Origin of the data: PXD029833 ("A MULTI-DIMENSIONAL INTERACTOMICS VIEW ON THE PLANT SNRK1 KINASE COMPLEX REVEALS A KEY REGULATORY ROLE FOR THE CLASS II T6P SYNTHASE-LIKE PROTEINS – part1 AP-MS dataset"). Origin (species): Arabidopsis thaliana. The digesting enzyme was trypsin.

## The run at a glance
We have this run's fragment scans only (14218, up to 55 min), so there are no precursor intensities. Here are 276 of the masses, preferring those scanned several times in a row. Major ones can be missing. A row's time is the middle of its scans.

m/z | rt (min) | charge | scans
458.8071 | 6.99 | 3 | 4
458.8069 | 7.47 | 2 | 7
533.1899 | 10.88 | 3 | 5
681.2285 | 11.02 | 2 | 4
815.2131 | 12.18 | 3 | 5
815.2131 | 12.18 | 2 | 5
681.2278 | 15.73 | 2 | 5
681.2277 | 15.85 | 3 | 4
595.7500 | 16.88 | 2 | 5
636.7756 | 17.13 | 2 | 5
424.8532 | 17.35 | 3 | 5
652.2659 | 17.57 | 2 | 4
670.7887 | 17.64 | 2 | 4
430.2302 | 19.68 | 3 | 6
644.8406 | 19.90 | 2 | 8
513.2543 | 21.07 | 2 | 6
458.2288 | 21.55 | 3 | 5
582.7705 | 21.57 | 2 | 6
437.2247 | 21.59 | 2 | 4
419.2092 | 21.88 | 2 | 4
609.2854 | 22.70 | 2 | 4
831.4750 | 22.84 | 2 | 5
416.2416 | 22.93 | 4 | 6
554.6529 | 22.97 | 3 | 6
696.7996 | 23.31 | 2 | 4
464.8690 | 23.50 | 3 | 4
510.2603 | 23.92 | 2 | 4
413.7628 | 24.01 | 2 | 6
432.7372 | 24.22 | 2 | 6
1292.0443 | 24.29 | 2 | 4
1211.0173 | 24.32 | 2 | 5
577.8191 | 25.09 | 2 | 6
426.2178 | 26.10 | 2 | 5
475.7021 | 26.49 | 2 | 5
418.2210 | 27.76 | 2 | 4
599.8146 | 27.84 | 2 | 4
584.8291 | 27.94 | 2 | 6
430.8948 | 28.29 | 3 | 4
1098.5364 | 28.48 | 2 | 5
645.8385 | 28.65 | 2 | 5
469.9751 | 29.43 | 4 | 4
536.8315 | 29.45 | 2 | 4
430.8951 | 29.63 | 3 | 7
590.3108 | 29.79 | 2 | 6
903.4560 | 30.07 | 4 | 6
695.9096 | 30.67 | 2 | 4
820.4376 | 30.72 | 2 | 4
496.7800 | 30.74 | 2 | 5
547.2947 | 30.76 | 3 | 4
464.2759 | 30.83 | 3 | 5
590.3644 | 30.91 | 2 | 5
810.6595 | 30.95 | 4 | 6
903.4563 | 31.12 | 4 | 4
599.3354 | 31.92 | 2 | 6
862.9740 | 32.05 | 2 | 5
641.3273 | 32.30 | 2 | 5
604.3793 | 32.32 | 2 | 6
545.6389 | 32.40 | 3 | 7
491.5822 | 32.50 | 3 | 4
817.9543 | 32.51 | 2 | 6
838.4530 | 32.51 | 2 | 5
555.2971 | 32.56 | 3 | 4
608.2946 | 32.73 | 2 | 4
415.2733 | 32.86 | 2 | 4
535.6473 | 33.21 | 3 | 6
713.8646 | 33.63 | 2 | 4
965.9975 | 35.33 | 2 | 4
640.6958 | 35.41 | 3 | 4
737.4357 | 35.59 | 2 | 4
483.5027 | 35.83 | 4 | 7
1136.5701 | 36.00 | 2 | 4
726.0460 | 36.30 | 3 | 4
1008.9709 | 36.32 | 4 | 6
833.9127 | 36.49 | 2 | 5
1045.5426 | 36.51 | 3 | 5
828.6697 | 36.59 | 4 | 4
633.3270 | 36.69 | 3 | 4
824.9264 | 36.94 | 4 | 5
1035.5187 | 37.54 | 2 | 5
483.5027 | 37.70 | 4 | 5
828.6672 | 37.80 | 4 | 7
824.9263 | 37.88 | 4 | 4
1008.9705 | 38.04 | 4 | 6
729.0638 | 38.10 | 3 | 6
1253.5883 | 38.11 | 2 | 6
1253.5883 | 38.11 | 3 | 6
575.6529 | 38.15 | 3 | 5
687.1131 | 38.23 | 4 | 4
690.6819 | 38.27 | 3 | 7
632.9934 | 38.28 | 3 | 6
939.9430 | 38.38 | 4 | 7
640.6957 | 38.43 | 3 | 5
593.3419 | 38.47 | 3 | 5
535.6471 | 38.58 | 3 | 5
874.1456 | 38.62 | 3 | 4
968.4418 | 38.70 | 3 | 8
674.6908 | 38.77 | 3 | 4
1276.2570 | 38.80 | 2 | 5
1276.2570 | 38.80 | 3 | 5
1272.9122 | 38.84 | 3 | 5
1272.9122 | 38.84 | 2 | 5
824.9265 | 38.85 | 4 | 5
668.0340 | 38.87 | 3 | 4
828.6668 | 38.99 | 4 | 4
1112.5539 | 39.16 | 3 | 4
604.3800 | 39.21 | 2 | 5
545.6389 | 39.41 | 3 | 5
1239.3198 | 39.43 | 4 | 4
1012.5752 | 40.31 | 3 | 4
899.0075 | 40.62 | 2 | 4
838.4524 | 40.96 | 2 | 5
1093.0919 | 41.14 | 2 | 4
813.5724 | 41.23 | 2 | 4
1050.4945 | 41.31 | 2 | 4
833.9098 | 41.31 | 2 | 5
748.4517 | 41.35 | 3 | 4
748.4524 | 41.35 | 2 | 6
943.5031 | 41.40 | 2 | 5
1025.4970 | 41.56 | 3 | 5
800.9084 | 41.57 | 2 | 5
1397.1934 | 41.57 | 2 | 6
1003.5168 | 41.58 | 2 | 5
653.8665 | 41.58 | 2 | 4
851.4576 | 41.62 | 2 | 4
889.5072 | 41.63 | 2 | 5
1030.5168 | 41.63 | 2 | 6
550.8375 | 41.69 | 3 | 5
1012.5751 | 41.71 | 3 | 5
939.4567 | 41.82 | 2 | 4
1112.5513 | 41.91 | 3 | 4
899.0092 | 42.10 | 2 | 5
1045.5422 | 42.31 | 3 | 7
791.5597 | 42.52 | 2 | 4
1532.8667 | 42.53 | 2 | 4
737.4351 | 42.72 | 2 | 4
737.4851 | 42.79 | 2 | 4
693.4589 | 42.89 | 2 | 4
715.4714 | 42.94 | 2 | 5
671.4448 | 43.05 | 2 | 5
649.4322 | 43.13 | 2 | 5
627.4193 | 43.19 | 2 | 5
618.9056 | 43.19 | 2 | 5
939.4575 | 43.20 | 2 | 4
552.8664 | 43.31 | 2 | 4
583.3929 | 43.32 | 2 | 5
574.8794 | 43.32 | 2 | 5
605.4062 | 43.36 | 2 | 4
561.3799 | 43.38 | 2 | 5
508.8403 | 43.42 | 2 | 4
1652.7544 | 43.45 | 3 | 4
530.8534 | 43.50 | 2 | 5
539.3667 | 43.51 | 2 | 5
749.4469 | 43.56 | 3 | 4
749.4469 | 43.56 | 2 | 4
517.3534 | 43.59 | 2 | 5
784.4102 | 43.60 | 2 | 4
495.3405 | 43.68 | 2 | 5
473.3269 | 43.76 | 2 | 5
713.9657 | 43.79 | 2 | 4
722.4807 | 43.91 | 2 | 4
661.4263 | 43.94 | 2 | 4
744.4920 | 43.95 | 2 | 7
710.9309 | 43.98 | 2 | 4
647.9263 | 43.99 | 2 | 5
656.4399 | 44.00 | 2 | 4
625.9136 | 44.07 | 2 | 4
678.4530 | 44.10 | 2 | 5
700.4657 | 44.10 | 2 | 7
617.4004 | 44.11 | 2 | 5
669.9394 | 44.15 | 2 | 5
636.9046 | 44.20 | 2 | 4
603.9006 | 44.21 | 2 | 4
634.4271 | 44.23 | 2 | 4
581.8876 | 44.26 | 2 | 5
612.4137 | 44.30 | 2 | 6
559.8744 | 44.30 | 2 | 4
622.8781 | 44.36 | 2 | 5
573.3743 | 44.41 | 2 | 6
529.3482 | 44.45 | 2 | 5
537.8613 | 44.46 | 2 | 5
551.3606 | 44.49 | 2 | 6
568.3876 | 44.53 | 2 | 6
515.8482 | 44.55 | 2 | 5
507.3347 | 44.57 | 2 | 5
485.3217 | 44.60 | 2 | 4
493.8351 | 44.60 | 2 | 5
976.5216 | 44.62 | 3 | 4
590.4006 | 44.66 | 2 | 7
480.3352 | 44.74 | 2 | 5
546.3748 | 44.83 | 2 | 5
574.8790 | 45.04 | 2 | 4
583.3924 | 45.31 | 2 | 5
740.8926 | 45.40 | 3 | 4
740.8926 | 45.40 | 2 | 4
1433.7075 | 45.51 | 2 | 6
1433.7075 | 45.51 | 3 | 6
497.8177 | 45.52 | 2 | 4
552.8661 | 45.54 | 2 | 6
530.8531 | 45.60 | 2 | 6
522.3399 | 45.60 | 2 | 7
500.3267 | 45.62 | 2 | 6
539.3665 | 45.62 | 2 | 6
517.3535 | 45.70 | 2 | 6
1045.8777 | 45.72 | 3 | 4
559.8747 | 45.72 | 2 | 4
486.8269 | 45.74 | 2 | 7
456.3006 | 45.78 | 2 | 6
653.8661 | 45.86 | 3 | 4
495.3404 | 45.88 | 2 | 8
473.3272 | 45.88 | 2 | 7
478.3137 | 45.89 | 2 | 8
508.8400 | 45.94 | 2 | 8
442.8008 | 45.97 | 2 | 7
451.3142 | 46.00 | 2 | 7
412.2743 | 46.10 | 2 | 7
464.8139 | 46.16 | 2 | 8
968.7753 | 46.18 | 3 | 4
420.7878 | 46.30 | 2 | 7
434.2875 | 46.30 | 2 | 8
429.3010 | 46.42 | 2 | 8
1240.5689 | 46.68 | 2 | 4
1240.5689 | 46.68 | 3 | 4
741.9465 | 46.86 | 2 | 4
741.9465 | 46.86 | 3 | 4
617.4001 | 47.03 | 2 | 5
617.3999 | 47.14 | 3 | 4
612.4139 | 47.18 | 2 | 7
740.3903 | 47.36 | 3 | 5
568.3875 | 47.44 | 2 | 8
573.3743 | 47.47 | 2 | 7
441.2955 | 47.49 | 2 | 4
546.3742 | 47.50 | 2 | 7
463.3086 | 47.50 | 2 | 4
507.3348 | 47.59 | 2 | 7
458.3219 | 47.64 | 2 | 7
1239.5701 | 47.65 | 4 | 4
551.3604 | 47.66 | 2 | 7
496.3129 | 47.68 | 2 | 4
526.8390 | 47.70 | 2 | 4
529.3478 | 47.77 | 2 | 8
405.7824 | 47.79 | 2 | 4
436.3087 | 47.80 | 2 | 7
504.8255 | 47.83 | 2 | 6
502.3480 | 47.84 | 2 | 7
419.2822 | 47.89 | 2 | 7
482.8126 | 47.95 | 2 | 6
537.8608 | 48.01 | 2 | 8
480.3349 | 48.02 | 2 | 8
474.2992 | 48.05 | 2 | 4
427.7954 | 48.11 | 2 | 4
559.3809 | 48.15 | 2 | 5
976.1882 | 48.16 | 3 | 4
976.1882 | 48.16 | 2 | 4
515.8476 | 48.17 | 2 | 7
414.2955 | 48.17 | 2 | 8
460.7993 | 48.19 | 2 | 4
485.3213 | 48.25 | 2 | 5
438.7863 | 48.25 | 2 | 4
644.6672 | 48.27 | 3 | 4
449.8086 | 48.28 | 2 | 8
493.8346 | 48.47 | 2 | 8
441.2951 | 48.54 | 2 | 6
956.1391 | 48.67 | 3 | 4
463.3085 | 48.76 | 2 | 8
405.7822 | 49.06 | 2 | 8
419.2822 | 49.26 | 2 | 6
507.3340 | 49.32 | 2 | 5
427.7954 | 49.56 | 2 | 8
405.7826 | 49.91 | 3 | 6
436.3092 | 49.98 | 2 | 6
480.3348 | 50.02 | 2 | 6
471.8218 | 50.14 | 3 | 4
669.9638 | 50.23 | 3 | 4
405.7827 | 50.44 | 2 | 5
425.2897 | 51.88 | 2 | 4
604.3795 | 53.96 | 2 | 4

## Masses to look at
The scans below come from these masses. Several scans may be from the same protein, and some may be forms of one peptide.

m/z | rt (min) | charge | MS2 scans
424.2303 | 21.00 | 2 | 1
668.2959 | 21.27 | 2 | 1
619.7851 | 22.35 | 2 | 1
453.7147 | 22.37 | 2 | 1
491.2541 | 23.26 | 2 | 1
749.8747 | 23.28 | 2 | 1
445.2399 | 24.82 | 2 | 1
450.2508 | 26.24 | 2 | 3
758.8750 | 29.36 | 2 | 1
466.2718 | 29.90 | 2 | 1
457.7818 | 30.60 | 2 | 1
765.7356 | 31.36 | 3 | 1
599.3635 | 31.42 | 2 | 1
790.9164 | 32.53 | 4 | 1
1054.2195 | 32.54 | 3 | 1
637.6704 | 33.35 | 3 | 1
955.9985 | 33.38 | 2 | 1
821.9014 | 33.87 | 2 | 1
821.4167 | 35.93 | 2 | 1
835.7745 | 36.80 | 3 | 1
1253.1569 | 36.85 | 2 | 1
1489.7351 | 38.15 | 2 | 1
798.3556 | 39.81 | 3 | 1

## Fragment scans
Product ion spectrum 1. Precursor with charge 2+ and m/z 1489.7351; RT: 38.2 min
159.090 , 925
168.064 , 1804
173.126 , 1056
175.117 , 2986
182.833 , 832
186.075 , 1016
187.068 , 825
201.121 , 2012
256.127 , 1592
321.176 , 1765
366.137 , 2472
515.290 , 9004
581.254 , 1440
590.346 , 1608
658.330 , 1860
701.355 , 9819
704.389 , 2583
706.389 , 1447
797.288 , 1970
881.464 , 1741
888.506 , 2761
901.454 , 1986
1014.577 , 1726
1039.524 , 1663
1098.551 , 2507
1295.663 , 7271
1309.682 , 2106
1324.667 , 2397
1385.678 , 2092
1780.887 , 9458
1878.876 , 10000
Peaks accounted for:
m/z 187.068: b2+
m/z 256.127: int(APS)
m/z 321.176: y3+
m/z 590.346: y6+
m/z 704.389: y7+
m/z 888.506: y9+
m/z 1295.663: y25++
m/z 1324.667: y13+
m/z 1780.887: y17+
Top candidate: GEEAPSLGLDQVLDDLSSFDLANGLVSSK with an M+2 precursor
Confidence in the match: 85%
Other contenders: something else (15%)
Source protein: GTPase LSG1-1 (LSG1-1, Q9SHS8)

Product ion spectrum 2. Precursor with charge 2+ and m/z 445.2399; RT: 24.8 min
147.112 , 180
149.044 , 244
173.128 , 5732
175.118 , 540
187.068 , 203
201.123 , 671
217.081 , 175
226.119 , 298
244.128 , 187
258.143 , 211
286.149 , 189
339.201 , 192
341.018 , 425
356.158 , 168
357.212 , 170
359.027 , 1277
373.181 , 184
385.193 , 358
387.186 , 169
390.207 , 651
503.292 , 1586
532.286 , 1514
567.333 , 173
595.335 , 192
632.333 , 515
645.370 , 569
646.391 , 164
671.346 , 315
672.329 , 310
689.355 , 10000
Peaks accounted for:
m/z 173.128: a2+
m/z 175.118: y1+
m/z 201.123: b2+
m/z 258.143: b3+
m/z 286.149: y2-NH3+
m/z 373.181: y3-NH3+
m/z 387.186: b4+
m/z 390.207: y3+
m/z 503.292: y4+
m/z 632.333: y5+
m/z 671.346: y6-H2O+
m/z 672.329: y6-NH3+
m/z 689.355: y6+
Top candidate: SIGELSQR
Confidence in the match: 99%
Source protein: Chorismate synthase (CBE1, Q56YR0)

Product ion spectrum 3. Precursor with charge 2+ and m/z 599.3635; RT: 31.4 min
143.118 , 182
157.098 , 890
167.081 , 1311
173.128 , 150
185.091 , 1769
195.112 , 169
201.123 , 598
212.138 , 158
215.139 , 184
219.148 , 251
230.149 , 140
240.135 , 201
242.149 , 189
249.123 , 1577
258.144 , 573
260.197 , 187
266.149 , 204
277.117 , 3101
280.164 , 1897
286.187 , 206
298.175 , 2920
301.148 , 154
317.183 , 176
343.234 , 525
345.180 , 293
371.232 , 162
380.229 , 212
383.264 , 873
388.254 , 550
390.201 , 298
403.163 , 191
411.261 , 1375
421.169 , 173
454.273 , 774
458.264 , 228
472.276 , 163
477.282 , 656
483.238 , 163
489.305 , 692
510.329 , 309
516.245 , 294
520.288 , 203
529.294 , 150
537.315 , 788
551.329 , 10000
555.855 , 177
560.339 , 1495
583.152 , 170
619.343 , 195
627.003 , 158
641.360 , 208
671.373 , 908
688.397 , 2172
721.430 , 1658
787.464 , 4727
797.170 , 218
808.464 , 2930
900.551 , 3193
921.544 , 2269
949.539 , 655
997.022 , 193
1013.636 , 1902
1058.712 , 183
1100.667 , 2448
Peaks accounted for:
m/z 157.098: a2+
m/z 167.081: b2-H2O+
m/z 173.128: int(SL-CO)
m/z 185.091: b2+
m/z 201.123: int(SL)
m/z 242.149: int(QL)
m/z 260.197: y2+
m/z 280.164: b3-H2O+
m/z 298.175: b3+
m/z 301.148: int(QAT)
m/z 371.232: y3-NH3+
m/z 383.264: a4+
m/z 388.254: y3+
m/z 411.261: b4+
m/z 472.276: y4-NH3+
m/z 489.305: y4+
m/z 510.329: b5+
m/z 560.339: y5+
m/z 671.373: y6-NH3+
m/z 688.397: y6+
m/z 787.464: y7+
m/z 900.551: y8+
m/z 1013.636: y9+
m/z 1100.667: y10+
Top candidate: PSLLVQATQLK
Confidence in the match: 99%
Source protein: DEAD-box ATP-dependent RNA helicase 35 (RH35, Q9LU46)

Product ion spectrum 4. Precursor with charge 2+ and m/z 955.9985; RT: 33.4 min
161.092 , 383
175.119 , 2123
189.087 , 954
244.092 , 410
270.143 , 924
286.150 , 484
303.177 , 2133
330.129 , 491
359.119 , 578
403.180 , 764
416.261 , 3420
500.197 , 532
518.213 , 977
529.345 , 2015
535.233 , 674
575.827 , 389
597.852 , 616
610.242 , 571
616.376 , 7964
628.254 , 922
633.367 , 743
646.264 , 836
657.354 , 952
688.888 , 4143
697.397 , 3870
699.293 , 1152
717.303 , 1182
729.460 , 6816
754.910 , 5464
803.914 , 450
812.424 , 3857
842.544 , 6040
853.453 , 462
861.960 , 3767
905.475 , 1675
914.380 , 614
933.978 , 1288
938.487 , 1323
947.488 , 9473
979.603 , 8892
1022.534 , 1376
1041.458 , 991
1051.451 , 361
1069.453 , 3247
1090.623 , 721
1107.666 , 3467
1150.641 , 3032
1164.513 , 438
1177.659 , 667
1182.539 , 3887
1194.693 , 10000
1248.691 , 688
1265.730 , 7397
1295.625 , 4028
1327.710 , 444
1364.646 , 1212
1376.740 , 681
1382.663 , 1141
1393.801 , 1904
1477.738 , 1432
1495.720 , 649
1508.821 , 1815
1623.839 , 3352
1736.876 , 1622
Peaks accounted for:
m/z 161.092: a2+
m/z 175.119: y1+
m/z 189.087: b2+
m/z 244.092: int(DQ)
m/z 270.143: b3-H2O+
m/z 286.150: y2-NH3+
m/z 303.177: y2+
m/z 330.129: int(VDD)
m/z 359.119: int(DDQ)
m/z 403.180: b4+
m/z 416.261: y3+
m/z 500.197: b5-H2O+
m/z 518.213: b5+
m/z 529.345: y4+
m/z 535.233: b10++
m/z 597.852: y10++
m/z 616.376: y5+
m/z 628.254: b6-H2O+
m/z 633.367: y11++
m/z 646.264: b6+
m/z 688.888: y12-NH3++
m/z 697.397: y12++
m/z 699.293: b7-H2O+
m/z 717.303: b7+
m/z 729.460: y6+
m/z 754.910: y13++
m/z 803.914: y14-NH3++
m/z 812.424: y14++
m/z 842.544: y7+
m/z 853.453: y15-NH3++
m/z 861.960: y15++
m/z 905.475: y16++
m/z 914.380: b9-H2O+
m/z 947.488: precursor-NH3++
m/z 979.603: y8+
m/z 1041.458: a10+
m/z 1051.451: b10-H2O+
m/z 1069.453: b10+
m/z 1107.666: y9+
m/z 1177.659: y10-NH3+
m/z 1182.539: b11+
m/z 1194.693: y10+
m/z 1265.730: y11+
m/z 1295.625: b12+
m/z 1364.646: b13-H2O+
m/z 1382.663: b13+
m/z 1393.801: y12+
m/z 1477.738: b14-H2O+
m/z 1508.821: y13+
m/z 1623.839: y14+
m/z 1736.876: b16+
Top candidate: TSVDDQASQHLLSLLQR
Confidence in the match: 99%
Source protein: Chorismate synthase (CBE1, Q56YR0)

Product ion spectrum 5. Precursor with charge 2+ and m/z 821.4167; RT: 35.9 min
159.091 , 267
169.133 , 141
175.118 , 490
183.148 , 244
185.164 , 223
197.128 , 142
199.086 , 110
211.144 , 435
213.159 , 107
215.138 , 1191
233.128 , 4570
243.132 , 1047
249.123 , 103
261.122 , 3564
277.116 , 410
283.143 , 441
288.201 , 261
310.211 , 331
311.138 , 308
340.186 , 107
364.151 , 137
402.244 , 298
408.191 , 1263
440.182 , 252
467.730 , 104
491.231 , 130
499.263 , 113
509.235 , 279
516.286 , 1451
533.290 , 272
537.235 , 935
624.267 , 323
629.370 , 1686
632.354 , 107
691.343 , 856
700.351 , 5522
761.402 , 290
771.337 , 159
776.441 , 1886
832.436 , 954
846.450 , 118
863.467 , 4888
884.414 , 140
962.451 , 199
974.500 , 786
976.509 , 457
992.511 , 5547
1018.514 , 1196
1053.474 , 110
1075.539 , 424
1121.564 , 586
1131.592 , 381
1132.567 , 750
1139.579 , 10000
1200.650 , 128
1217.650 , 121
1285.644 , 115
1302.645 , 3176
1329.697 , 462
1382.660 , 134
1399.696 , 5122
Peaks accounted for:
m/z 175.118: y1+
m/z 215.138: a2+
m/z 233.128: int(PY-CO)
m/z 243.132: b2+
m/z 249.123: int(FE-CO)
m/z 261.122: int(PY)
m/z 277.116: int(FE)
m/z 283.143: int(YF-CO)
m/z 288.201: y2+
m/z 311.138: int(YF)
m/z 340.186: b3+
m/z 364.151: int(FES)
m/z 402.244: y3+
m/z 408.191: int(PYF)
m/z 440.182: int(YFE)
m/z 499.263: y4-NH3+
m/z 516.286: y4+
m/z 537.235: int(EPYF)
m/z 624.267: int(PYFES)
m/z 629.370: y5+
m/z 691.343: y11-H2O++
m/z 700.351: y11++
m/z 776.441: y6+
m/z 846.450: y7-NH3+
m/z 863.467: y7+
m/z 974.500: y8-H2O+
m/z 992.511: y8+
m/z 1121.564: y9-H2O+
m/z 1139.579: y9+
m/z 1302.645: y10+
m/z 1382.660: y11-NH3+
m/z 1399.696: y11+
Top candidate: LEPYFESFINNLR
Confidence in the match: 99%
Source protein: Keratin, type II cytoskeletal 1 (KRT1, P04264, Homo sapiens) (or a close relative), a common contaminant

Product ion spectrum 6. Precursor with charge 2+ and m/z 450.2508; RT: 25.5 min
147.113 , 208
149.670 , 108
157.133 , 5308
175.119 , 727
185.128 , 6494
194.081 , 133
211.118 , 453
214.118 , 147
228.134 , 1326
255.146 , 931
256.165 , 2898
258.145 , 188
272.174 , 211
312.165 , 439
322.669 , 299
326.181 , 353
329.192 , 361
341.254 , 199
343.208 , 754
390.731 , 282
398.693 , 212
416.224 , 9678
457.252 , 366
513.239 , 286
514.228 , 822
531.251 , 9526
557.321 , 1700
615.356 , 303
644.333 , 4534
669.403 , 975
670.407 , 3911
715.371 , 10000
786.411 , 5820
Peaks accounted for:
m/z 157.133: a2+
m/z 175.119: y1+
m/z 185.128: b2+
m/z 255.146: y2-NH3+
m/z 256.165: b3+
m/z 272.174: y2+
m/z 312.165: y3-NH3+
m/z 322.669: y6++
m/z 329.192: y3+
m/z 416.224: y4+
m/z 513.239: y5-H2O+
m/z 514.228: y5-NH3+
m/z 531.251: y5+
m/z 644.333: y6+
m/z 715.371: y7+
m/z 786.411: y8+
Top candidate: LAALN(+0.98)SGPR
Confidence in the match: 99%
Source protein: Chorismate synthase (CBE1, Q56YR0)

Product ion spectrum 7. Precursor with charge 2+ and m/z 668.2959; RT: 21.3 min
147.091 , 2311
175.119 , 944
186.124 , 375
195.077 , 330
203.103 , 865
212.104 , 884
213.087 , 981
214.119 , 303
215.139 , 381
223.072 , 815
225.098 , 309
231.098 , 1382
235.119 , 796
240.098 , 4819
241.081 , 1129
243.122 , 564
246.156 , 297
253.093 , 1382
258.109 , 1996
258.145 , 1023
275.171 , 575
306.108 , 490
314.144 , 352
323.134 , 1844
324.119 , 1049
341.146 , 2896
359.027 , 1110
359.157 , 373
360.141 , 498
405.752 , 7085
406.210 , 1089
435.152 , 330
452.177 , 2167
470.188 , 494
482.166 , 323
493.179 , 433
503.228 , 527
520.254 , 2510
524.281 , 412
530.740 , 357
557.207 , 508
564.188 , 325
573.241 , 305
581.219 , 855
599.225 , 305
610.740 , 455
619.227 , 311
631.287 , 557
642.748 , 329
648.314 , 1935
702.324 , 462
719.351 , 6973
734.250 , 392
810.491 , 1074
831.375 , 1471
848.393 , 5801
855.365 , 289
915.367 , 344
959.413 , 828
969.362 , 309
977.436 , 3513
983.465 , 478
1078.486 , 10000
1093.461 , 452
Peaks accounted for:
m/z 203.103: int(TE-CO)
m/z 213.087: int(TE-H2O)
m/z 231.098: int(TE)
m/z 240.098: b2-H2O+
m/z 241.081: b2-NH3+
m/z 258.109: b2+
m/z 258.145: y2-NH3+
m/z 275.171: y2+
m/z 314.144: int(AQN)
m/z 341.146: b3-H2O+
m/z 359.157: b3+
m/z 360.141: int(TEE)
m/z 406.210: y3+
m/z 470.188: b4-H2O+
m/z 503.228: y4-NH3+
m/z 520.254: y4+
m/z 530.740: y9-H2O++
m/z 599.225: b5-H2O+
m/z 631.287: y5-NH3+
m/z 648.314: y5+
m/z 702.324: y6-NH3+
m/z 719.351: y6+
m/z 848.393: y7+
m/z 977.436: y8+
m/z 1078.486: y9+
Top candidate: EQTEEAQNMQK
Confidence in the match: 99%
Source protein: CID domain-containing protein (At5g10060, A0A5S9Y2V8)

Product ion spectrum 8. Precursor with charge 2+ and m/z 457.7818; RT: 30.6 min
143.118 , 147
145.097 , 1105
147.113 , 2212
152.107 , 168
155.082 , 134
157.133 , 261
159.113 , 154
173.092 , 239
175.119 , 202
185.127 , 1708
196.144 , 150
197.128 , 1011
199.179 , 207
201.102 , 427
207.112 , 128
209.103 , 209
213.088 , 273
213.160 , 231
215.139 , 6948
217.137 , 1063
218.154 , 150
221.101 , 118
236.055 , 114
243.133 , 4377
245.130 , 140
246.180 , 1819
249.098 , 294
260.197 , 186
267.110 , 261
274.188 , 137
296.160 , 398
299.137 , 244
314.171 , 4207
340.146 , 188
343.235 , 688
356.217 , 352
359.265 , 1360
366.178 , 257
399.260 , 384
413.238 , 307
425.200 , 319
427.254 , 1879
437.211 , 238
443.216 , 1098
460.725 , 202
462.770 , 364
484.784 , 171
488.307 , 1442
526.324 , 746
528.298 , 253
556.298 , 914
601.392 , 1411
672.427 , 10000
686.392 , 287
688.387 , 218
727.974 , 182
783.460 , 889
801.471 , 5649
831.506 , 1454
Peaks accounted for:
m/z 147.113: y1+
m/z 157.133: int(AL-CO)
m/z 185.127: int(AL)
m/z 213.160: int(IV)
m/z 215.139: a2+
m/z 243.133: b2+
m/z 246.180: y2+
m/z 296.160: b3-H2O+
m/z 314.171: b3+
m/z 356.217: int(LEI)
m/z 359.265: y3+
m/z 399.260: a4+
m/z 427.254: b4+
m/z 443.216: int(EALE)
m/z 488.307: y4+
m/z 556.298: b5+
m/z 601.392: y5+
m/z 672.427: y6+
m/z 783.460: y7-H2O+
m/z 801.471: y7+
Top candidate: LEALEIVK
Confidence in the match: 99%
Source protein: GTPase LSG1-1 (LSG1-1, Q9SHS8)

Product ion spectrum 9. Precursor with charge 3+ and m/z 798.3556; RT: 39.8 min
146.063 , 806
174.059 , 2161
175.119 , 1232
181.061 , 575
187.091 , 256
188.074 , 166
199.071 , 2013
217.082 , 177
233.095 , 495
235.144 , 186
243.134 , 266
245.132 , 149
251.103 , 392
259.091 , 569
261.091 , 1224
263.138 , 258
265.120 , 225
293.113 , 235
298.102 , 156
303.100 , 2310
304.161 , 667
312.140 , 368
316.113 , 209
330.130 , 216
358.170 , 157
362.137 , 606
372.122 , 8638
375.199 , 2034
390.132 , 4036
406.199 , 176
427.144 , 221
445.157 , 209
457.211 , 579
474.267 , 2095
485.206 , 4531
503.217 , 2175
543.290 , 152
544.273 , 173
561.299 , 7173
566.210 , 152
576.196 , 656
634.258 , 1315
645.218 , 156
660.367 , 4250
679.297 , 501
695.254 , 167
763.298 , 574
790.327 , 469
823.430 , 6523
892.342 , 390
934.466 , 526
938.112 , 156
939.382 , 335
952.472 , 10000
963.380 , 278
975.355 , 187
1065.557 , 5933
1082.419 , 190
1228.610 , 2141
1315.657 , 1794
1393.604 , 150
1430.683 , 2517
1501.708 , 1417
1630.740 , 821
Peaks accounted for:
m/z 146.063: a1+
m/z 174.059: b1+
m/z 175.119: y1+
m/z 199.071: int(ES-H2O)
m/z 217.082: int(ES)
m/z 233.095: int(ME-CO)
m/z 235.144: int(YV-CO)
m/z 243.134: int(IE)
m/z 245.132: int(IM)
m/z 251.103: int(SY)
m/z 259.091: int(EE)
m/z 261.091: int(ME)
m/z 263.138: int(YV)
m/z 265.120: int(EY-CO)
m/z 293.113: int(EY)
m/z 298.102: int(EAD-H2O)
m/z 303.100: b2+
m/z 304.161: y2+
m/z 316.113: int(EAD)
m/z 330.130: int(EEA)
m/z 358.170: y3-NH3+
m/z 362.137: a3+
m/z 372.122: b3-H2O+
m/z 375.199: y3+
m/z 390.132: b3+
m/z 406.199: int(YIE)
m/z 445.157: int(EEAD)
m/z 474.267: y4+
m/z 485.206: b4-H2O+
m/z 503.217: b4+
m/z 543.290: y5-H2O+
m/z 544.273: y5-NH3+
m/z 561.299: y5+
m/z 634.258: b5+
m/z 660.367: y6+
m/z 763.298: b6+
m/z 823.430: y7+
m/z 892.342: b7+
m/z 934.466: y8-H2O+
m/z 952.472: y8+
m/z 963.380: b8+
m/z 1065.557: y9+
m/z 1228.610: y10+
m/z 1315.657: y11+
m/z 1430.683: y12+
m/z 1501.708: y13+
Top candidate: (+42.01)-MESIMEEADSYIEYVSVAER
Confidence in the match: 99%
Source protein: DEAD-box ATP-dependent RNA helicase 35 (RH35, Q9LU46)

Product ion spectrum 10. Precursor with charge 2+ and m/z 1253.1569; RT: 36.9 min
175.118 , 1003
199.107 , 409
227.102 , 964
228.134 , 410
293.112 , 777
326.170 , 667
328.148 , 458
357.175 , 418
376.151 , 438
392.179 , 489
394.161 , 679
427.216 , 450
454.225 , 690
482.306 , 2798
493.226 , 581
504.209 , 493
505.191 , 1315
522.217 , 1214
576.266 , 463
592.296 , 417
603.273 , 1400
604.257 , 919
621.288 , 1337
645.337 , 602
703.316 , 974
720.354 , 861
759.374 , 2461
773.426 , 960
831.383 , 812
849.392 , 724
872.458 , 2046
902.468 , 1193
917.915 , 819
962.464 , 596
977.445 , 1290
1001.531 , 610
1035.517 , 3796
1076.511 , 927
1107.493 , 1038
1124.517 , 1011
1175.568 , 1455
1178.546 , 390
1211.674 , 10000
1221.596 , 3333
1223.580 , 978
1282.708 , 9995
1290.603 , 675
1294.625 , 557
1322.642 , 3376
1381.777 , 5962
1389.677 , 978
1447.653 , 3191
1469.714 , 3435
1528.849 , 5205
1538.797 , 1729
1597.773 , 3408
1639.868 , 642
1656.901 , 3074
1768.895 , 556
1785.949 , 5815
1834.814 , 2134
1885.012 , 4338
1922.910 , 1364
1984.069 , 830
Peaks accounted for:
m/z 175.118: y1+
m/z 293.112: int(YE)
m/z 357.175: int(VEQ)
m/z 376.151: b3-NH3+
m/z 392.179: int(YEV)
m/z 394.161: int(TYE)
m/z 482.306: y4+
m/z 493.226: int(TYEV)
m/z 504.209: b4-H2O+
m/z 505.191: b4-NH3+
m/z 522.217: b4+
m/z 603.273: b5-H2O+
m/z 604.257: b5-NH3+
m/z 621.288: b5+
m/z 703.316: b6-NH3+
m/z 720.354: b6+
m/z 773.426: y7+
m/z 831.383: b7-H2O+
m/z 849.392: b7+
m/z 902.468: y8+
m/z 977.445: b8+
m/z 1001.531: y9+
m/z 1107.493: b9-NH3+
m/z 1124.517: b9+
m/z 1211.674: y11+
m/z 1223.580: b10+
m/z 1282.708: y12+
m/z 1294.625: b11+
m/z 1381.777: y13+
m/z 1528.849: y14+
m/z 1639.868: y15-NH3+
m/z 1656.901: y15+
m/z 1768.895: y16-NH3+
m/z 1785.949: y16+
m/z 1885.012: y17+
m/z 1984.069: y18+
Top candidate: QTYEVVEQFVAPLVEAGYPPLR
Confidence in the match: 99%
Source protein: DEAD-box ATP-dependent RNA helicase 35 (RH35, Q9LU46)

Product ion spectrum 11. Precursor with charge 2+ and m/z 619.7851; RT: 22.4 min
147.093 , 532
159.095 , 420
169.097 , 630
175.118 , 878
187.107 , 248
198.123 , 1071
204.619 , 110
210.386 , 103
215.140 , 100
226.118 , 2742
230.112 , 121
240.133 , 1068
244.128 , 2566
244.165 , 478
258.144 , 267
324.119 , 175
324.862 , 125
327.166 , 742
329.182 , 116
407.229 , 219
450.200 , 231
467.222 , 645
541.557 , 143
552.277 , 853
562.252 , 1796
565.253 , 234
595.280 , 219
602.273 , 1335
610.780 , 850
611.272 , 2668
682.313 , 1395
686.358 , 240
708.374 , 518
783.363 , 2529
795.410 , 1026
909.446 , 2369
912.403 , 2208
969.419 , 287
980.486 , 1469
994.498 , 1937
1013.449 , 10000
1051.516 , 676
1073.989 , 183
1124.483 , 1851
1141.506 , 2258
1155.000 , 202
Peaks accounted for:
m/z 175.118: y1+
m/z 198.123: a2+
m/z 226.118: b2+
m/z 230.112: int(QT)
m/z 327.166: b3+
m/z 450.200: y3-NH3+
m/z 467.222: y3+
m/z 562.252: y9-H2O++
m/z 595.280: y4+
m/z 610.780: precursor-H2O++
m/z 611.272: precursor-NH3++
m/z 682.313: y5+
m/z 783.363: y6+
m/z 912.403: y7+
m/z 1013.449: y8+
m/z 1124.483: y9-NH3+
m/z 1141.506: y9+
Top candidate: PQTETSQYER
Confidence in the match: 99%
Source protein: Chorismate synthase (CBE1, Q56YR0)

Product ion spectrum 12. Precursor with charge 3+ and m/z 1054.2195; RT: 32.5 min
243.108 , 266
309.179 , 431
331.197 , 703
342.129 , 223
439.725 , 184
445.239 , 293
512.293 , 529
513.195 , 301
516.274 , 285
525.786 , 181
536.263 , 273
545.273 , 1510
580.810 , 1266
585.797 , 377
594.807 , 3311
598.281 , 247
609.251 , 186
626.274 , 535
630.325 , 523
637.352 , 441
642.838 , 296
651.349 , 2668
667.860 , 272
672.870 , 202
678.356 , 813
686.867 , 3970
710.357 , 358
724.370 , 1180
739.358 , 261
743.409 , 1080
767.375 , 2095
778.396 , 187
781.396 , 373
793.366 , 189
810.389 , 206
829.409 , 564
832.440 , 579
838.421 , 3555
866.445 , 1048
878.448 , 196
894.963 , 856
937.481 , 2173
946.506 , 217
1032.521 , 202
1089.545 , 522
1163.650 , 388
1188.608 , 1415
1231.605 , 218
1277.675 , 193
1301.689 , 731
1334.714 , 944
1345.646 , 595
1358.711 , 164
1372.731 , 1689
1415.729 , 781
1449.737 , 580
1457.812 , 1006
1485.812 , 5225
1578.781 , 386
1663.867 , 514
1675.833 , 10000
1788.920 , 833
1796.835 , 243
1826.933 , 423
Peaks accounted for:
m/z 243.108: b2+
m/z 331.197: y3+
m/z 342.129: int(PED)
m/z 439.725: b8++
m/z 445.239: y4+
m/z 512.293: b4+
m/z 513.195: int(PEDGN)
m/z 516.274: y5+
m/z 525.786: y11++
m/z 536.263: b11-H2O++
m/z 545.273: b11++
m/z 585.797: b12-H2O++
m/z 594.807: b12++
m/z 626.274: int(PEDGNL)
m/z 642.838: b13-NH3++
m/z 651.349: b13++
m/z 667.860: y14++
m/z 678.356: b14-NH3++
m/z 686.867: b14++
m/z 710.357: y7+
m/z 724.370: b6+
m/z 743.409: b15++
m/z 767.375: y8+
m/z 781.396: b7+
m/z 829.409: y17-H2O++
m/z 838.421: y17++
m/z 866.445: y9+
m/z 878.448: b8+
m/z 894.963: y18++
m/z 937.481: y10+
m/z 1032.521: b10+
m/z 1089.545: b11+
m/z 1163.650: y12+
m/z 1188.608: b12+
m/z 1301.689: b13+
m/z 1334.714: y14+
m/z 1358.711: b28++
m/z 1372.731: b14+
m/z 1415.729: b29++
m/z 1449.737: y15+
m/z 1457.812: a15+
m/z 1485.812: b15+
m/z 1578.781: y16+
m/z 1675.833: y17+
m/z 1788.920: y18+
m/z 1826.933: b18+
Top candidate: NQIRPDGPPGGVLALPEDGNLLAVGGHANPSK
Confidence in the match: 99%
Source protein: Chorismate synthase (CBE1, Q56YR0)

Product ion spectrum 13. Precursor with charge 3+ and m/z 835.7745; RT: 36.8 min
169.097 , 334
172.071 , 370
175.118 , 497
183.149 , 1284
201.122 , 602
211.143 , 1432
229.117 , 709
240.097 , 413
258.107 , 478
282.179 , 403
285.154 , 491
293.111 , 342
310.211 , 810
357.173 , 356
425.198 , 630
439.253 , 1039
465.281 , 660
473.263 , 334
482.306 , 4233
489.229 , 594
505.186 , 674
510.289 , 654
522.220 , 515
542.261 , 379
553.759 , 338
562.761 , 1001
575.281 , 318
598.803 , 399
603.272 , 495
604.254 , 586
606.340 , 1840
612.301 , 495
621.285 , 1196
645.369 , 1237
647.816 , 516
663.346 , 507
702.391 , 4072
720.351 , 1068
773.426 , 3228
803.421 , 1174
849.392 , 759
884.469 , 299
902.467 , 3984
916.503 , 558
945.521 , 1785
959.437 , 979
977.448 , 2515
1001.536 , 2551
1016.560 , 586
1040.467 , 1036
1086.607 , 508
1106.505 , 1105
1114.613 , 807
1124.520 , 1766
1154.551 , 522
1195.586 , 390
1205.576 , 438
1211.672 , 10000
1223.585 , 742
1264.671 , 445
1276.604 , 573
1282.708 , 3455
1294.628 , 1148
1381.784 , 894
The same neutral mass as scan 10, at another charge and at about the same time. The peaks in common include that scan's y1+, y4+, y7+, y8+, y9+, y11+, y12+ and y13+.
Peaks accounted for:
m/z 169.097: int(AP)
m/z 175.118: y1+
m/z 183.149: int(PL-CO)
m/z 201.122: int(EV-CO)
m/z 211.143: int(PL)
m/z 229.117: int(EV)
m/z 240.097: int(EQ-H2O)
m/z 258.107: int(EQ)
m/z 282.179: int(APL)
m/z 293.111: int(YE)
m/z 310.211: int(PLV)
m/z 357.173: int(VEQ)
m/z 439.253: int(PLVE)
m/z 465.281: y4-NH3+
m/z 482.306: y4+
m/z 505.186: b4-NH3+
m/z 510.289: int(PLVEA)
m/z 522.220: b4+
m/z 603.272: b5-H2O+
m/z 604.254: b5-NH3+
m/z 606.340: y11++
m/z 621.285: b5+
m/z 645.369: y5+
m/z 702.391: y6+
m/z 720.351: b6+
m/z 773.426: y7+
m/z 849.392: b7+
m/z 902.467: y8+
m/z 959.437: b8-H2O+
m/z 977.448: b8+
m/z 1001.536: y9+
m/z 1106.505: b9-H2O+
m/z 1114.613: y10+
m/z 1124.520: b9+
m/z 1195.586: a10+
m/z 1205.576: b10-H2O+
m/z 1211.672: y11+
m/z 1223.585: b10+
m/z 1276.604: b11-H2O+
m/z 1282.708: y12+
m/z 1294.628: b11+
m/z 1381.784: y13+
Top candidate: QTYEVVEQFVAPLVEAGYPPLR
Confidence in the match: 99%
Source protein: DEAD-box ATP-dependent RNA helicase 35 (RH35, Q9LU46)

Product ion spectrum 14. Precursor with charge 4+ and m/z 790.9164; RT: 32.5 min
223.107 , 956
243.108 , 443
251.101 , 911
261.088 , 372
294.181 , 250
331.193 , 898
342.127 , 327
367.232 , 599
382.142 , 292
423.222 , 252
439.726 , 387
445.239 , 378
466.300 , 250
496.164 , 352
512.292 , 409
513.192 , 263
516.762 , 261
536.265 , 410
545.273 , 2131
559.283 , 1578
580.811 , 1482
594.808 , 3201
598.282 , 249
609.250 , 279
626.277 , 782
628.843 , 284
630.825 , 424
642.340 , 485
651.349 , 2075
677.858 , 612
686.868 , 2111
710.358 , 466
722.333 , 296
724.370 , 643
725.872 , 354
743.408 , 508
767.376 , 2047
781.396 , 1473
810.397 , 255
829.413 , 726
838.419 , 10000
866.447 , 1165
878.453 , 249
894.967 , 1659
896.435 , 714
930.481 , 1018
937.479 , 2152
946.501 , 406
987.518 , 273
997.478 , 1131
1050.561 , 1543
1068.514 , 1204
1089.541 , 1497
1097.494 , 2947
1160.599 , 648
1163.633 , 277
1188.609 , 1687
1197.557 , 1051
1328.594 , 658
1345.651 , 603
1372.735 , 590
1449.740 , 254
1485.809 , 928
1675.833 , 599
The same neutral mass as scan 12, at another charge and at about the same time. The peaks in common include that scan's y7+, y8+, y9+, y10+, y15+, y17+, y17++ and y18++.
Peaks accounted for:
m/z 243.108: b2+
m/z 331.193: y3+
m/z 342.127: int(PED)
m/z 439.726: b8++
m/z 445.239: y4+
m/z 512.292: b4+
m/z 513.192: int(PEDGN)
m/z 516.762: b10++
m/z 536.265: b11-H2O++
m/z 545.273: b11++
m/z 559.283: y17+++
m/z 594.808: b12++
m/z 626.277: int(PEDGNL)
m/z 642.340: b13-H2O++
m/z 651.349: b13++
m/z 677.858: b14-H2O++
m/z 686.868: b14++
m/z 710.358: y7+
m/z 724.370: b6+
m/z 743.408: b15++
m/z 767.376: y8+
m/z 781.396: b7+
m/z 829.413: y17-H2O++
m/z 838.419: y17++
m/z 866.447: y9+
m/z 878.453: b8+
m/z 894.967: y18++
m/z 930.481: y19++
m/z 937.479: y10+
m/z 1050.561: y11+
m/z 1089.541: b11+
m/z 1188.609: b12+
m/z 1372.735: b14+
m/z 1449.740: y15+
m/z 1485.809: b15+
m/z 1675.833: y17+
Top candidate: NQIRPDGPPGGVLALPEDGNLLAVGGHANPSK
Confidence in the match: 99%
Source protein: Chorismate synthase (CBE1, Q56YR0)
Apparently also in the isolation window: SYMEATDGTSIEFK (2+), giving b2+ 251.101, y2+ 294.181, b3+ 382.142, y3+ 423.222, y8+ 896.435, y9+ 997.478, y10+ 1068.514, y11+ 1197.557, y12+ 1328.594

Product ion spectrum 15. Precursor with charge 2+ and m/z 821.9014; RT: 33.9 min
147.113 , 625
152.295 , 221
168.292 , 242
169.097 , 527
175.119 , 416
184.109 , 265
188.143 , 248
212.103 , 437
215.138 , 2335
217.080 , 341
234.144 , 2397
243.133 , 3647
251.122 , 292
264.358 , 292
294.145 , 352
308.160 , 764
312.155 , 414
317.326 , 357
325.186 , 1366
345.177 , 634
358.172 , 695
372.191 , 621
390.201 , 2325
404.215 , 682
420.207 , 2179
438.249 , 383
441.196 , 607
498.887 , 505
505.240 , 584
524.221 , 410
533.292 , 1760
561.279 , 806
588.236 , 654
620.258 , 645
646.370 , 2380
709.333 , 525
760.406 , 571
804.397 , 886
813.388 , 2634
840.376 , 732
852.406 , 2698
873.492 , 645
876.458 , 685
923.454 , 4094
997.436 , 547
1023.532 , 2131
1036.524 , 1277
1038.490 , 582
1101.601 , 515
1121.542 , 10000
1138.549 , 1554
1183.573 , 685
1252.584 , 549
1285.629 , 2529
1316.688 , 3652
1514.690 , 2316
Peaks accounted for:
m/z 147.113: y1+
m/z 215.138: int(EL-CO)
m/z 217.080: int(ES)
m/z 234.144: y2+
m/z 243.133: int(EL)
m/z 345.177: y3-H2O+
m/z 358.172: b3+
m/z 420.207: y4+
m/z 505.240: b4+
m/z 533.292: y5+
m/z 561.279: y10-NH3++
m/z 620.258: b5+
m/z 646.370: y6+
m/z 813.388: precursor-NH3++
m/z 876.458: y8+
m/z 997.436: b8+
m/z 1023.532: y9+
m/z 1121.542: y10-NH3+
m/z 1138.549: y10+
m/z 1285.629: y11+
m/z 1514.690: y13+
Top candidate: KNDFDFTELLGESK
Confidence in the match: 99%
Source protein: Chorismate synthase (CBE1, Q56YR0)

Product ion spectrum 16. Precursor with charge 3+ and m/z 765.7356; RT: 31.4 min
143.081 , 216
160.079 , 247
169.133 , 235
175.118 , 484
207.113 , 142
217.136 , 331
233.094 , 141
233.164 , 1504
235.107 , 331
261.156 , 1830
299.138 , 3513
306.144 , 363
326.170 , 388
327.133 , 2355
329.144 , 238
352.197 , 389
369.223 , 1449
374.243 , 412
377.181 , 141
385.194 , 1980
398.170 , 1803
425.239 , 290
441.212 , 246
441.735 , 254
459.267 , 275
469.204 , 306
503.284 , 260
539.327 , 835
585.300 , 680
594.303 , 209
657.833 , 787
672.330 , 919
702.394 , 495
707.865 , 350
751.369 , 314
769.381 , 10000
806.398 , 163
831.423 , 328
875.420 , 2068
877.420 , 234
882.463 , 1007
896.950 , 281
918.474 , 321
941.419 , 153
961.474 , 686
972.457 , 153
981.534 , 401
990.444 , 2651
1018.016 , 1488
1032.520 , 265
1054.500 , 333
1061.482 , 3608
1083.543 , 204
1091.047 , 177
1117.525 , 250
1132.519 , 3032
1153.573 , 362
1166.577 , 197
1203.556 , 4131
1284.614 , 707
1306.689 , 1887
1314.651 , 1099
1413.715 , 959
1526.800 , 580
Peaks accounted for:
m/z 175.118: y1+
m/z 233.164: a2+
m/z 261.156: b2+
m/z 326.170: int(PVE)
m/z 352.197: y3-NH3+
m/z 369.223: y3+
m/z 374.243: b3+
m/z 385.194: y7++
m/z 425.239: int(PVEV)
m/z 441.735: y8++
m/z 503.284: b4+
m/z 585.300: y5+
m/z 657.833: b11++
m/z 672.330: y6+
m/z 751.369: y7-H2O+
m/z 769.381: y7+
m/z 882.463: y8+
m/z 896.950: y16++
m/z 961.474: y17++
m/z 972.457: b8-NH3+
m/z 981.534: y9+
m/z 1018.016: y18++
m/z 1306.689: y12+
m/z 1314.651: b11+
m/z 1413.715: b12+
m/z 1526.800: b13+
Top candidate: LFLEEDNKPVEVLPSSEPPR
Confidence in the match: 99%
Source protein: Chorismate synthase (CBE1, Q56YR0)

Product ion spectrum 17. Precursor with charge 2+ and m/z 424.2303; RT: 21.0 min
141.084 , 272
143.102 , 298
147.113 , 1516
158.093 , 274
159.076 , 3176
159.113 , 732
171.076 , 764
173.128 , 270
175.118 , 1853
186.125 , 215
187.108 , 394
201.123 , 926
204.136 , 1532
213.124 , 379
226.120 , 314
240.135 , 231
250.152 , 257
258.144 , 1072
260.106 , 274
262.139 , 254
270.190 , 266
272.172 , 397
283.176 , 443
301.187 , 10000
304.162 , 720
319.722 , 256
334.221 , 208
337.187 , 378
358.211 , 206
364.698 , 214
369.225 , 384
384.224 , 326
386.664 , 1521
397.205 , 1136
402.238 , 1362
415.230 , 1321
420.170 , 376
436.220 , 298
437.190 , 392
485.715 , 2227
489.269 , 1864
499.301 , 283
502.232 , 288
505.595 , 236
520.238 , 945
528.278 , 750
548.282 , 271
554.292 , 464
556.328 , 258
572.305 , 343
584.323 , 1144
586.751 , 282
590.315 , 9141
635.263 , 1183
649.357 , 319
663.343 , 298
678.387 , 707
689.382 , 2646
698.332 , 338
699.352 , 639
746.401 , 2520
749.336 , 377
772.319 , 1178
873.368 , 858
Peaks accounted for:
m/z 147.113: y1+
m/z 159.076: b2+
m/z 173.128: int(VT-CO)
m/z 186.125: y2-H2O+
m/z 187.108: y2-NH3+
m/z 201.123: int(VT)
m/z 204.136: y2+
m/z 240.135: b3-H2O+
m/z 258.144: b3+
m/z 283.176: y3-H2O+
m/z 301.187: y3+
m/z 364.698: y8-H2O++
m/z 384.224: y4-H2O+
m/z 402.238: y4+
m/z 489.269: y5+
m/z 572.305: y6-H2O+
m/z 590.315: y6+
m/z 689.382: y7+
m/z 746.401: y8+
Top candidate: TGVTSTPGK
Confidence in the match: 99%
Source protein: GTPase LSG1-1 (LSG1-1, Q9SHS8) (or a close relative)

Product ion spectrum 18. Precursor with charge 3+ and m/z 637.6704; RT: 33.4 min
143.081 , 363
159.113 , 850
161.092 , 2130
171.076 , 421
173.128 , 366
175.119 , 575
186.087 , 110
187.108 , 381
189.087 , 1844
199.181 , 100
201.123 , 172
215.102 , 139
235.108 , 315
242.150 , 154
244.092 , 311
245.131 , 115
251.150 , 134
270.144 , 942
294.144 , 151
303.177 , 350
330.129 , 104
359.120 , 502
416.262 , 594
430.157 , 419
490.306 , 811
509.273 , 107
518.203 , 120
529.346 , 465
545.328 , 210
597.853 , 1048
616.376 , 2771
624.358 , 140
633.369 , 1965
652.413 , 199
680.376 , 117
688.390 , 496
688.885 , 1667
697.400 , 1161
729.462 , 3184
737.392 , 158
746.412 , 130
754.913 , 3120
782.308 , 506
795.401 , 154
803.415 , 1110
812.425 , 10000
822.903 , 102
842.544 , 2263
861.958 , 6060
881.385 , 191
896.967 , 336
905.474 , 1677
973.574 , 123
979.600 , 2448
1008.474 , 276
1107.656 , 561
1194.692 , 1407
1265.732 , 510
The same neutral mass as scan 4, at another charge and at about the same time. Shared peaks include that scan's y10++, y11+, y11++, y12++, y13++, y14++, y15++ and y16++.
Peaks accounted for:
m/z 159.113: int(SV-CO)
m/z 161.092: a2+
m/z 171.076: b2-H2O+
m/z 173.128: int(LS-CO)
m/z 175.119: y1+
m/z 187.108: int(SV)
m/z 189.087: b2+
m/z 201.123: int(LS)
m/z 215.102: int(VD)
m/z 242.150: int(LQ)
m/z 244.092: int(DQ)
m/z 251.150: int(HL)
m/z 270.144: b3-H2O+
m/z 303.177: y2+
m/z 330.129: int(VDD)
m/z 359.120: int(DDQ)
m/z 416.262: y3+
m/z 430.157: int(DDQA)
m/z 490.306: y8++
m/z 529.346: y4+
m/z 545.328: y9-H2O++
m/z 597.853: y10++
m/z 616.376: y5+
m/z 624.358: y11-H2O++
m/z 633.369: y11++
m/z 688.390: y12-H2O++
m/z 688.885: y12-NH3++
m/z 697.400: y12++
m/z 729.462: y6+
m/z 754.913: y13++
m/z 803.415: y14-H2O++
m/z 812.425: y14++
m/z 842.544: y7+
m/z 861.958: y15++
m/z 896.967: y16-NH3++
m/z 905.474: y16++
m/z 979.600: y8+
m/z 1107.656: y9+
m/z 1194.692: y10+
m/z 1265.732: y11+
Top candidate: TSVDDQASQHLLSLLQR
Confidence in the match: 99%
Source protein: Chorismate synthase (CBE1, Q56YR0)

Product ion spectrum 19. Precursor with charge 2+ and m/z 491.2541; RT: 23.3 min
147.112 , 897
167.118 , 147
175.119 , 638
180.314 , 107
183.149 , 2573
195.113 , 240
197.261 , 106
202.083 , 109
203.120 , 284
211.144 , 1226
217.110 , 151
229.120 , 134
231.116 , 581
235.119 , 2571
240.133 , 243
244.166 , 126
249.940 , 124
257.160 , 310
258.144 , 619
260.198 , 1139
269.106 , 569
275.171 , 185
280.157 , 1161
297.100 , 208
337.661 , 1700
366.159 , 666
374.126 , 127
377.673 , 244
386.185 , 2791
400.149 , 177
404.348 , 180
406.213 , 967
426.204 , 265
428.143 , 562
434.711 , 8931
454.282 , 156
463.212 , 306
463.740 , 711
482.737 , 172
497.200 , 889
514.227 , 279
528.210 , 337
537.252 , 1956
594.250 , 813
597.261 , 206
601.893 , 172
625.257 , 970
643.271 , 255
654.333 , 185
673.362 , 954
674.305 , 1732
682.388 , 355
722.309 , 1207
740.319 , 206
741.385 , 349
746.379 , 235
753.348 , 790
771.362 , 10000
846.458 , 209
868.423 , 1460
Peaks accounted for:
m/z 147.112: y1+
m/z 167.118: int(PP-CO)
m/z 183.149: a2+
m/z 195.113: int(PP)
m/z 211.144: b2+
m/z 235.119: int(PH)
m/z 257.160: y2-H2O+
m/z 258.144: y2-NH3+
m/z 269.106: int(HM)
m/z 275.171: y2+
m/z 337.661: y5++
m/z 366.159: int(PHM)
m/z 377.673: y6-NH3++
m/z 386.185: y6++
m/z 400.149: int(HMM)
m/z 406.213: y3+
m/z 434.711: y7++
m/z 463.212: int(PPHM)
m/z 482.737: precursor-NH3++
m/z 497.200: int(PHMM)
m/z 537.252: y4+
m/z 594.250: int(PPHMM)
m/z 625.257: int(PHMMQ)
m/z 674.305: y5+
m/z 722.309: int(PPHMMQ)
m/z 771.362: y6+
m/z 868.423: y7+
Top candidate: LPPHMMQK
Confidence in the match: 99%
Source protein: Chorismate synthase (CBE1, Q56YR0)

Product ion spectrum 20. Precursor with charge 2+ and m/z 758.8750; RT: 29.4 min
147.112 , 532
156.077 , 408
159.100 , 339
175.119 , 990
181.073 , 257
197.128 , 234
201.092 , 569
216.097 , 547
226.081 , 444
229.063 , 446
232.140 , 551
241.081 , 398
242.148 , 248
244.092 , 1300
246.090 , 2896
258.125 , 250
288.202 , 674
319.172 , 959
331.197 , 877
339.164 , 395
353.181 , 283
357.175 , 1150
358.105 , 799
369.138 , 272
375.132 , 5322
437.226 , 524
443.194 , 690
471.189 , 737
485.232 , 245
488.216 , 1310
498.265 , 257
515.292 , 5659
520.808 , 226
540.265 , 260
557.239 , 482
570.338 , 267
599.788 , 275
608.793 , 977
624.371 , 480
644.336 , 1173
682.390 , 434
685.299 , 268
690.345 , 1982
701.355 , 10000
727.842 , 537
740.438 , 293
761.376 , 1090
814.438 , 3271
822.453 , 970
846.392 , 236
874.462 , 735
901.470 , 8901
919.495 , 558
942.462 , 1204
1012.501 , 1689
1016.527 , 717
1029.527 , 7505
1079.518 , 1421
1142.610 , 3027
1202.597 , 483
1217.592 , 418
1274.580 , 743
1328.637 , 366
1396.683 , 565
Peaks accounted for:
m/z 175.119: y1+
m/z 197.128: int(PV)
m/z 216.097: int(QS)
m/z 226.081: int(NE-H2O)
m/z 229.063: b2-NH3+
m/z 232.140: y2+
m/z 242.148: int(LQ)
m/z 244.092: int(NE)
m/z 246.090: b2+
m/z 319.172: y3+
m/z 339.164: int(NEL-H2O)
m/z 357.175: int(NEL)
m/z 358.105: b3-NH3+
m/z 375.132: b3+
m/z 471.189: b4-NH3+
m/z 485.232: int(NELQ)
m/z 488.216: b4+
m/z 498.265: y5-NH3+
m/z 515.292: y5+
m/z 644.336: y6+
m/z 685.299: b6-H2O+
m/z 701.355: y7+
m/z 814.438: y8+
m/z 901.470: y9+
m/z 1012.501: y10-NH3+
m/z 1029.527: y10+
m/z 1142.610: y11+
Top candidate: MNELQSIGEPVSGR
Confidence in the match: 99%
Source protein: Chorismate synthase (CBE1, Q56YR0)

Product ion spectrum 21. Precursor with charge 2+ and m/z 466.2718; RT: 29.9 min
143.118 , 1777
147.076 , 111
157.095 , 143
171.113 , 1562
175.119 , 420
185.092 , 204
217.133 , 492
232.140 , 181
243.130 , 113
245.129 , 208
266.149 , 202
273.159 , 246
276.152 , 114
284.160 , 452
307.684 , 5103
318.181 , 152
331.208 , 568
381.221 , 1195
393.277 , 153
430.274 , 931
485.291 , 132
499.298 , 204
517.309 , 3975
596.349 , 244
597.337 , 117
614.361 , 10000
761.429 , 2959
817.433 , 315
Peaks accounted for:
m/z 143.118: a2+
m/z 171.113: b2+
m/z 175.119: y1+
m/z 185.092: int(PS)
m/z 217.133: int(FP-CO)
m/z 232.140: y2+
m/z 245.129: int(FP)
m/z 266.149: int(PSV-H2O)
m/z 284.160: int(PSV)
m/z 307.684: y6++
m/z 318.181: b3+
m/z 331.208: y3+
m/z 381.221: y7++
m/z 430.274: y4+
m/z 499.298: y5-H2O+
m/z 517.309: y5+
m/z 596.349: y6-H2O+
m/z 597.337: y6-NH3+
m/z 614.361: y6+
m/z 761.429: y7+
Top candidate: AVFPSVVGR
Confidence in the match: 99%
Source protein: Actin-8 (ACT8, Q96293) (or a close relative)

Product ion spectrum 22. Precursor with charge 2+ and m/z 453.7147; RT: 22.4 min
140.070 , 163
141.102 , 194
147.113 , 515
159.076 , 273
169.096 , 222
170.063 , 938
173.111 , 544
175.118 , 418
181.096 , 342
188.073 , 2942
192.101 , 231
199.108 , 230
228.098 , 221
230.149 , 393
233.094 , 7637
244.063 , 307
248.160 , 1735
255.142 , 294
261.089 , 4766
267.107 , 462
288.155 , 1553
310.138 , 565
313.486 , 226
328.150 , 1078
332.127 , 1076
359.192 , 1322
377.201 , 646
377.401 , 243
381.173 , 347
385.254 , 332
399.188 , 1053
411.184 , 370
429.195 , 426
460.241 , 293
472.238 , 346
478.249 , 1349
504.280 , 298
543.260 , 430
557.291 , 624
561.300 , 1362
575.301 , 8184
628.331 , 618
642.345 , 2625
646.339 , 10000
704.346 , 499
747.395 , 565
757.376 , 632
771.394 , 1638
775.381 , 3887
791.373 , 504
Peaks accounted for:
m/z 141.102: int(AP-CO)
m/z 147.113: y1+
m/z 169.096: int(AP)
m/z 181.096: int(PT-H2O)
m/z 199.108: int(PT)
m/z 230.149: y2-H2O+
m/z 233.094: a2+
m/z 248.160: y2+
m/z 261.089: b2+
m/z 288.155: y5++
m/z 310.138: int(PTE-H2O)
m/z 328.150: int(PTE)
m/z 332.127: b3+
m/z 359.192: y3-H2O+
m/z 377.201: y3+
m/z 399.188: int(EAPT)
m/z 429.195: int(PTET)
m/z 460.241: y4-H2O+
m/z 478.249: y4+
m/z 557.291: y5-H2O+
m/z 575.301: y5+
m/z 628.331: y6-H2O+
m/z 646.339: y6+
m/z 757.376: y7-H2O+
m/z 775.381: y7+
Top candidate: MEAPTETK
Confidence in the match: 99%
Source protein: Pre-mRNA-splicing factor SYF2 (C24_LOCUS7879, A0A5S9WYU9)

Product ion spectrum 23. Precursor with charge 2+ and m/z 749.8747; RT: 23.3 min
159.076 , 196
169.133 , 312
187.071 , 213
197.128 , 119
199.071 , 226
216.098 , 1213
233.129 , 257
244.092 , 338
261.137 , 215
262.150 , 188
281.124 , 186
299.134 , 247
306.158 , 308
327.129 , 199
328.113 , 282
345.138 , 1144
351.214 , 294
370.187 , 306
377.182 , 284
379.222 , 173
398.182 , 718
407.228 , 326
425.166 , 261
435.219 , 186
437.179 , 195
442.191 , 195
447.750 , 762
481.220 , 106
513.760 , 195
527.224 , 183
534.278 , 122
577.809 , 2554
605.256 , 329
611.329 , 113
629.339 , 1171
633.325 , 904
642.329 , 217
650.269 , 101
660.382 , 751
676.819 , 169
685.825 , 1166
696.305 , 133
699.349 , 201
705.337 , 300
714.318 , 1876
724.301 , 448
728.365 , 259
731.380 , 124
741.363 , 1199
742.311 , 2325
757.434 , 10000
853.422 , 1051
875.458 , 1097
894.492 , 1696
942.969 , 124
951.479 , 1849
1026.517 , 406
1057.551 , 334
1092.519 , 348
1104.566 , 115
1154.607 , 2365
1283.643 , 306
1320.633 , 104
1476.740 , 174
Peaks accounted for:
m/z 199.071: b2-NH3+
m/z 216.098: b2+
m/z 244.092: int(NE)
m/z 327.129: b3-H2O+
m/z 328.113: b3-NH3+
m/z 345.138: b3+
m/z 351.214: int(PPR)
m/z 379.222: y6++
m/z 398.182: int(PYH)
m/z 407.228: y3+
m/z 425.166: b4-NH3+
m/z 442.191: b4+
m/z 447.750: y7++
m/z 527.224: int(EPYH)
m/z 577.809: y9++
m/z 605.256: b5+
m/z 611.329: int(PPRPY)
m/z 633.325: y10-H2O++
m/z 642.329: y10++
m/z 660.382: y5+
m/z 676.819: b11++
m/z 699.349: y11++
m/z 714.318: a6+
m/z 724.301: b6-H2O+
m/z 741.363: precursor-NH3++
m/z 742.311: b6+
m/z 757.434: y6+
m/z 894.492: y7+
m/z 1057.551: y8+
m/z 1092.519: b9+
m/z 1154.607: y9+
m/z 1283.643: y10+
Top candidate: TNEPYHPPRPYK
Confidence in the match: 99%
Source protein: Chorismate synthase (CBE1, Q56YR0)

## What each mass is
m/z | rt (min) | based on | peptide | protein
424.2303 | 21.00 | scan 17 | TGVTSTPGK | LSG1-1 (or a close relative)
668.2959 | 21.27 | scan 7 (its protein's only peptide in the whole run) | EQTEEAQNMQK | CID domain-containing protein (A0A5S9Y2V8) (rests on one peptide)
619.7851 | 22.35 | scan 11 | PQTETSQYER | CBE1
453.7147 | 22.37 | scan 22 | MEAPTETK | Pre-mRNA-splicing factor SYF2 (A0A5S9WYU9)
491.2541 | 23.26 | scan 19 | LPPHMMQK | CBE1
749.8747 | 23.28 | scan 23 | TNEPYHPPRPYK | CBE1
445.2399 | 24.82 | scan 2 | SIGELSQR | CBE1
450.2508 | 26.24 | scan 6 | LAALN(+0.98)SGPR | CBE1
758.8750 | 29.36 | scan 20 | MNELQSIGEPVSGR | CBE1
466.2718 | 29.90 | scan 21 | AVFPSVVGR | ACT8 (or a close relative)
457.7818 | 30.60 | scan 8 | LEALEIVK | LSG1-1
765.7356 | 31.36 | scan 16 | LFLEEDNKPVEVLPSSEPPR | CBE1
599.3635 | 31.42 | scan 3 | PSLLVQATQLK | RH35
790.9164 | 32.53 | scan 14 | NQIRPDGPPGGVLALPEDGNLLAVGGHANPSK | CBE1
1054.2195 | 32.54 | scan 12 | NQIRPDGPPGGVLALPEDGNLLAVGGHANPSK | CBE1
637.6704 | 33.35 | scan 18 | TSVDDQASQHLLSLLQR | CBE1
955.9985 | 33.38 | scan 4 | TSVDDQASQHLLSLLQR | CBE1
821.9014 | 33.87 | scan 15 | KNDFDFTELLGESK | CBE1
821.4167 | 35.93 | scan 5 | LEPYFESFINNLR | KRT1 of Homo sapiens (or a close relative), a contaminant
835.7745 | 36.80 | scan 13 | QTYEVVEQFVAPLVEAGYPPLR | RH35
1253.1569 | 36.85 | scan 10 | QTYEVVEQFVAPLVEAGYPPLR | RH35
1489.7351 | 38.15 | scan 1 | GEEAPSLGLDQVLDDLSSFDLANGLVSSK with an M+2 precursor | LSG1-1
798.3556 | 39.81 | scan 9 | (+42.01)-MESIMEEADSYIEYVSVAER | RH35

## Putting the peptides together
- Scans 1, 8 and 17: 3 peptides of GTPase LSG1-1 (LSG1-1, Q9SHS8). These scans cover residues 279-286, 330-338 and 498-526 of its 537 residues. 1 of the peptides could also come from a close relative.
- Scans 2, 4, 6, 11, 12, 14, 15, 16, 18, 19, 20 and 23: 10 peptides of Chorismate synthase (CBE1, Q56YR0). These scans cover residues 182-193, 255-268, 322-331, 486-505, 602-618, 676-689, 705-744, 766-774 and 869-876 of its 991 residues.
- Scans 3, 9, 10 and 13: 3 peptides of DEAD-box ATP-dependent RNA helicase 35 (RH35, Q9LU46). These scans cover residues 1-20, 52-62 and 237-258 of its 591 residues.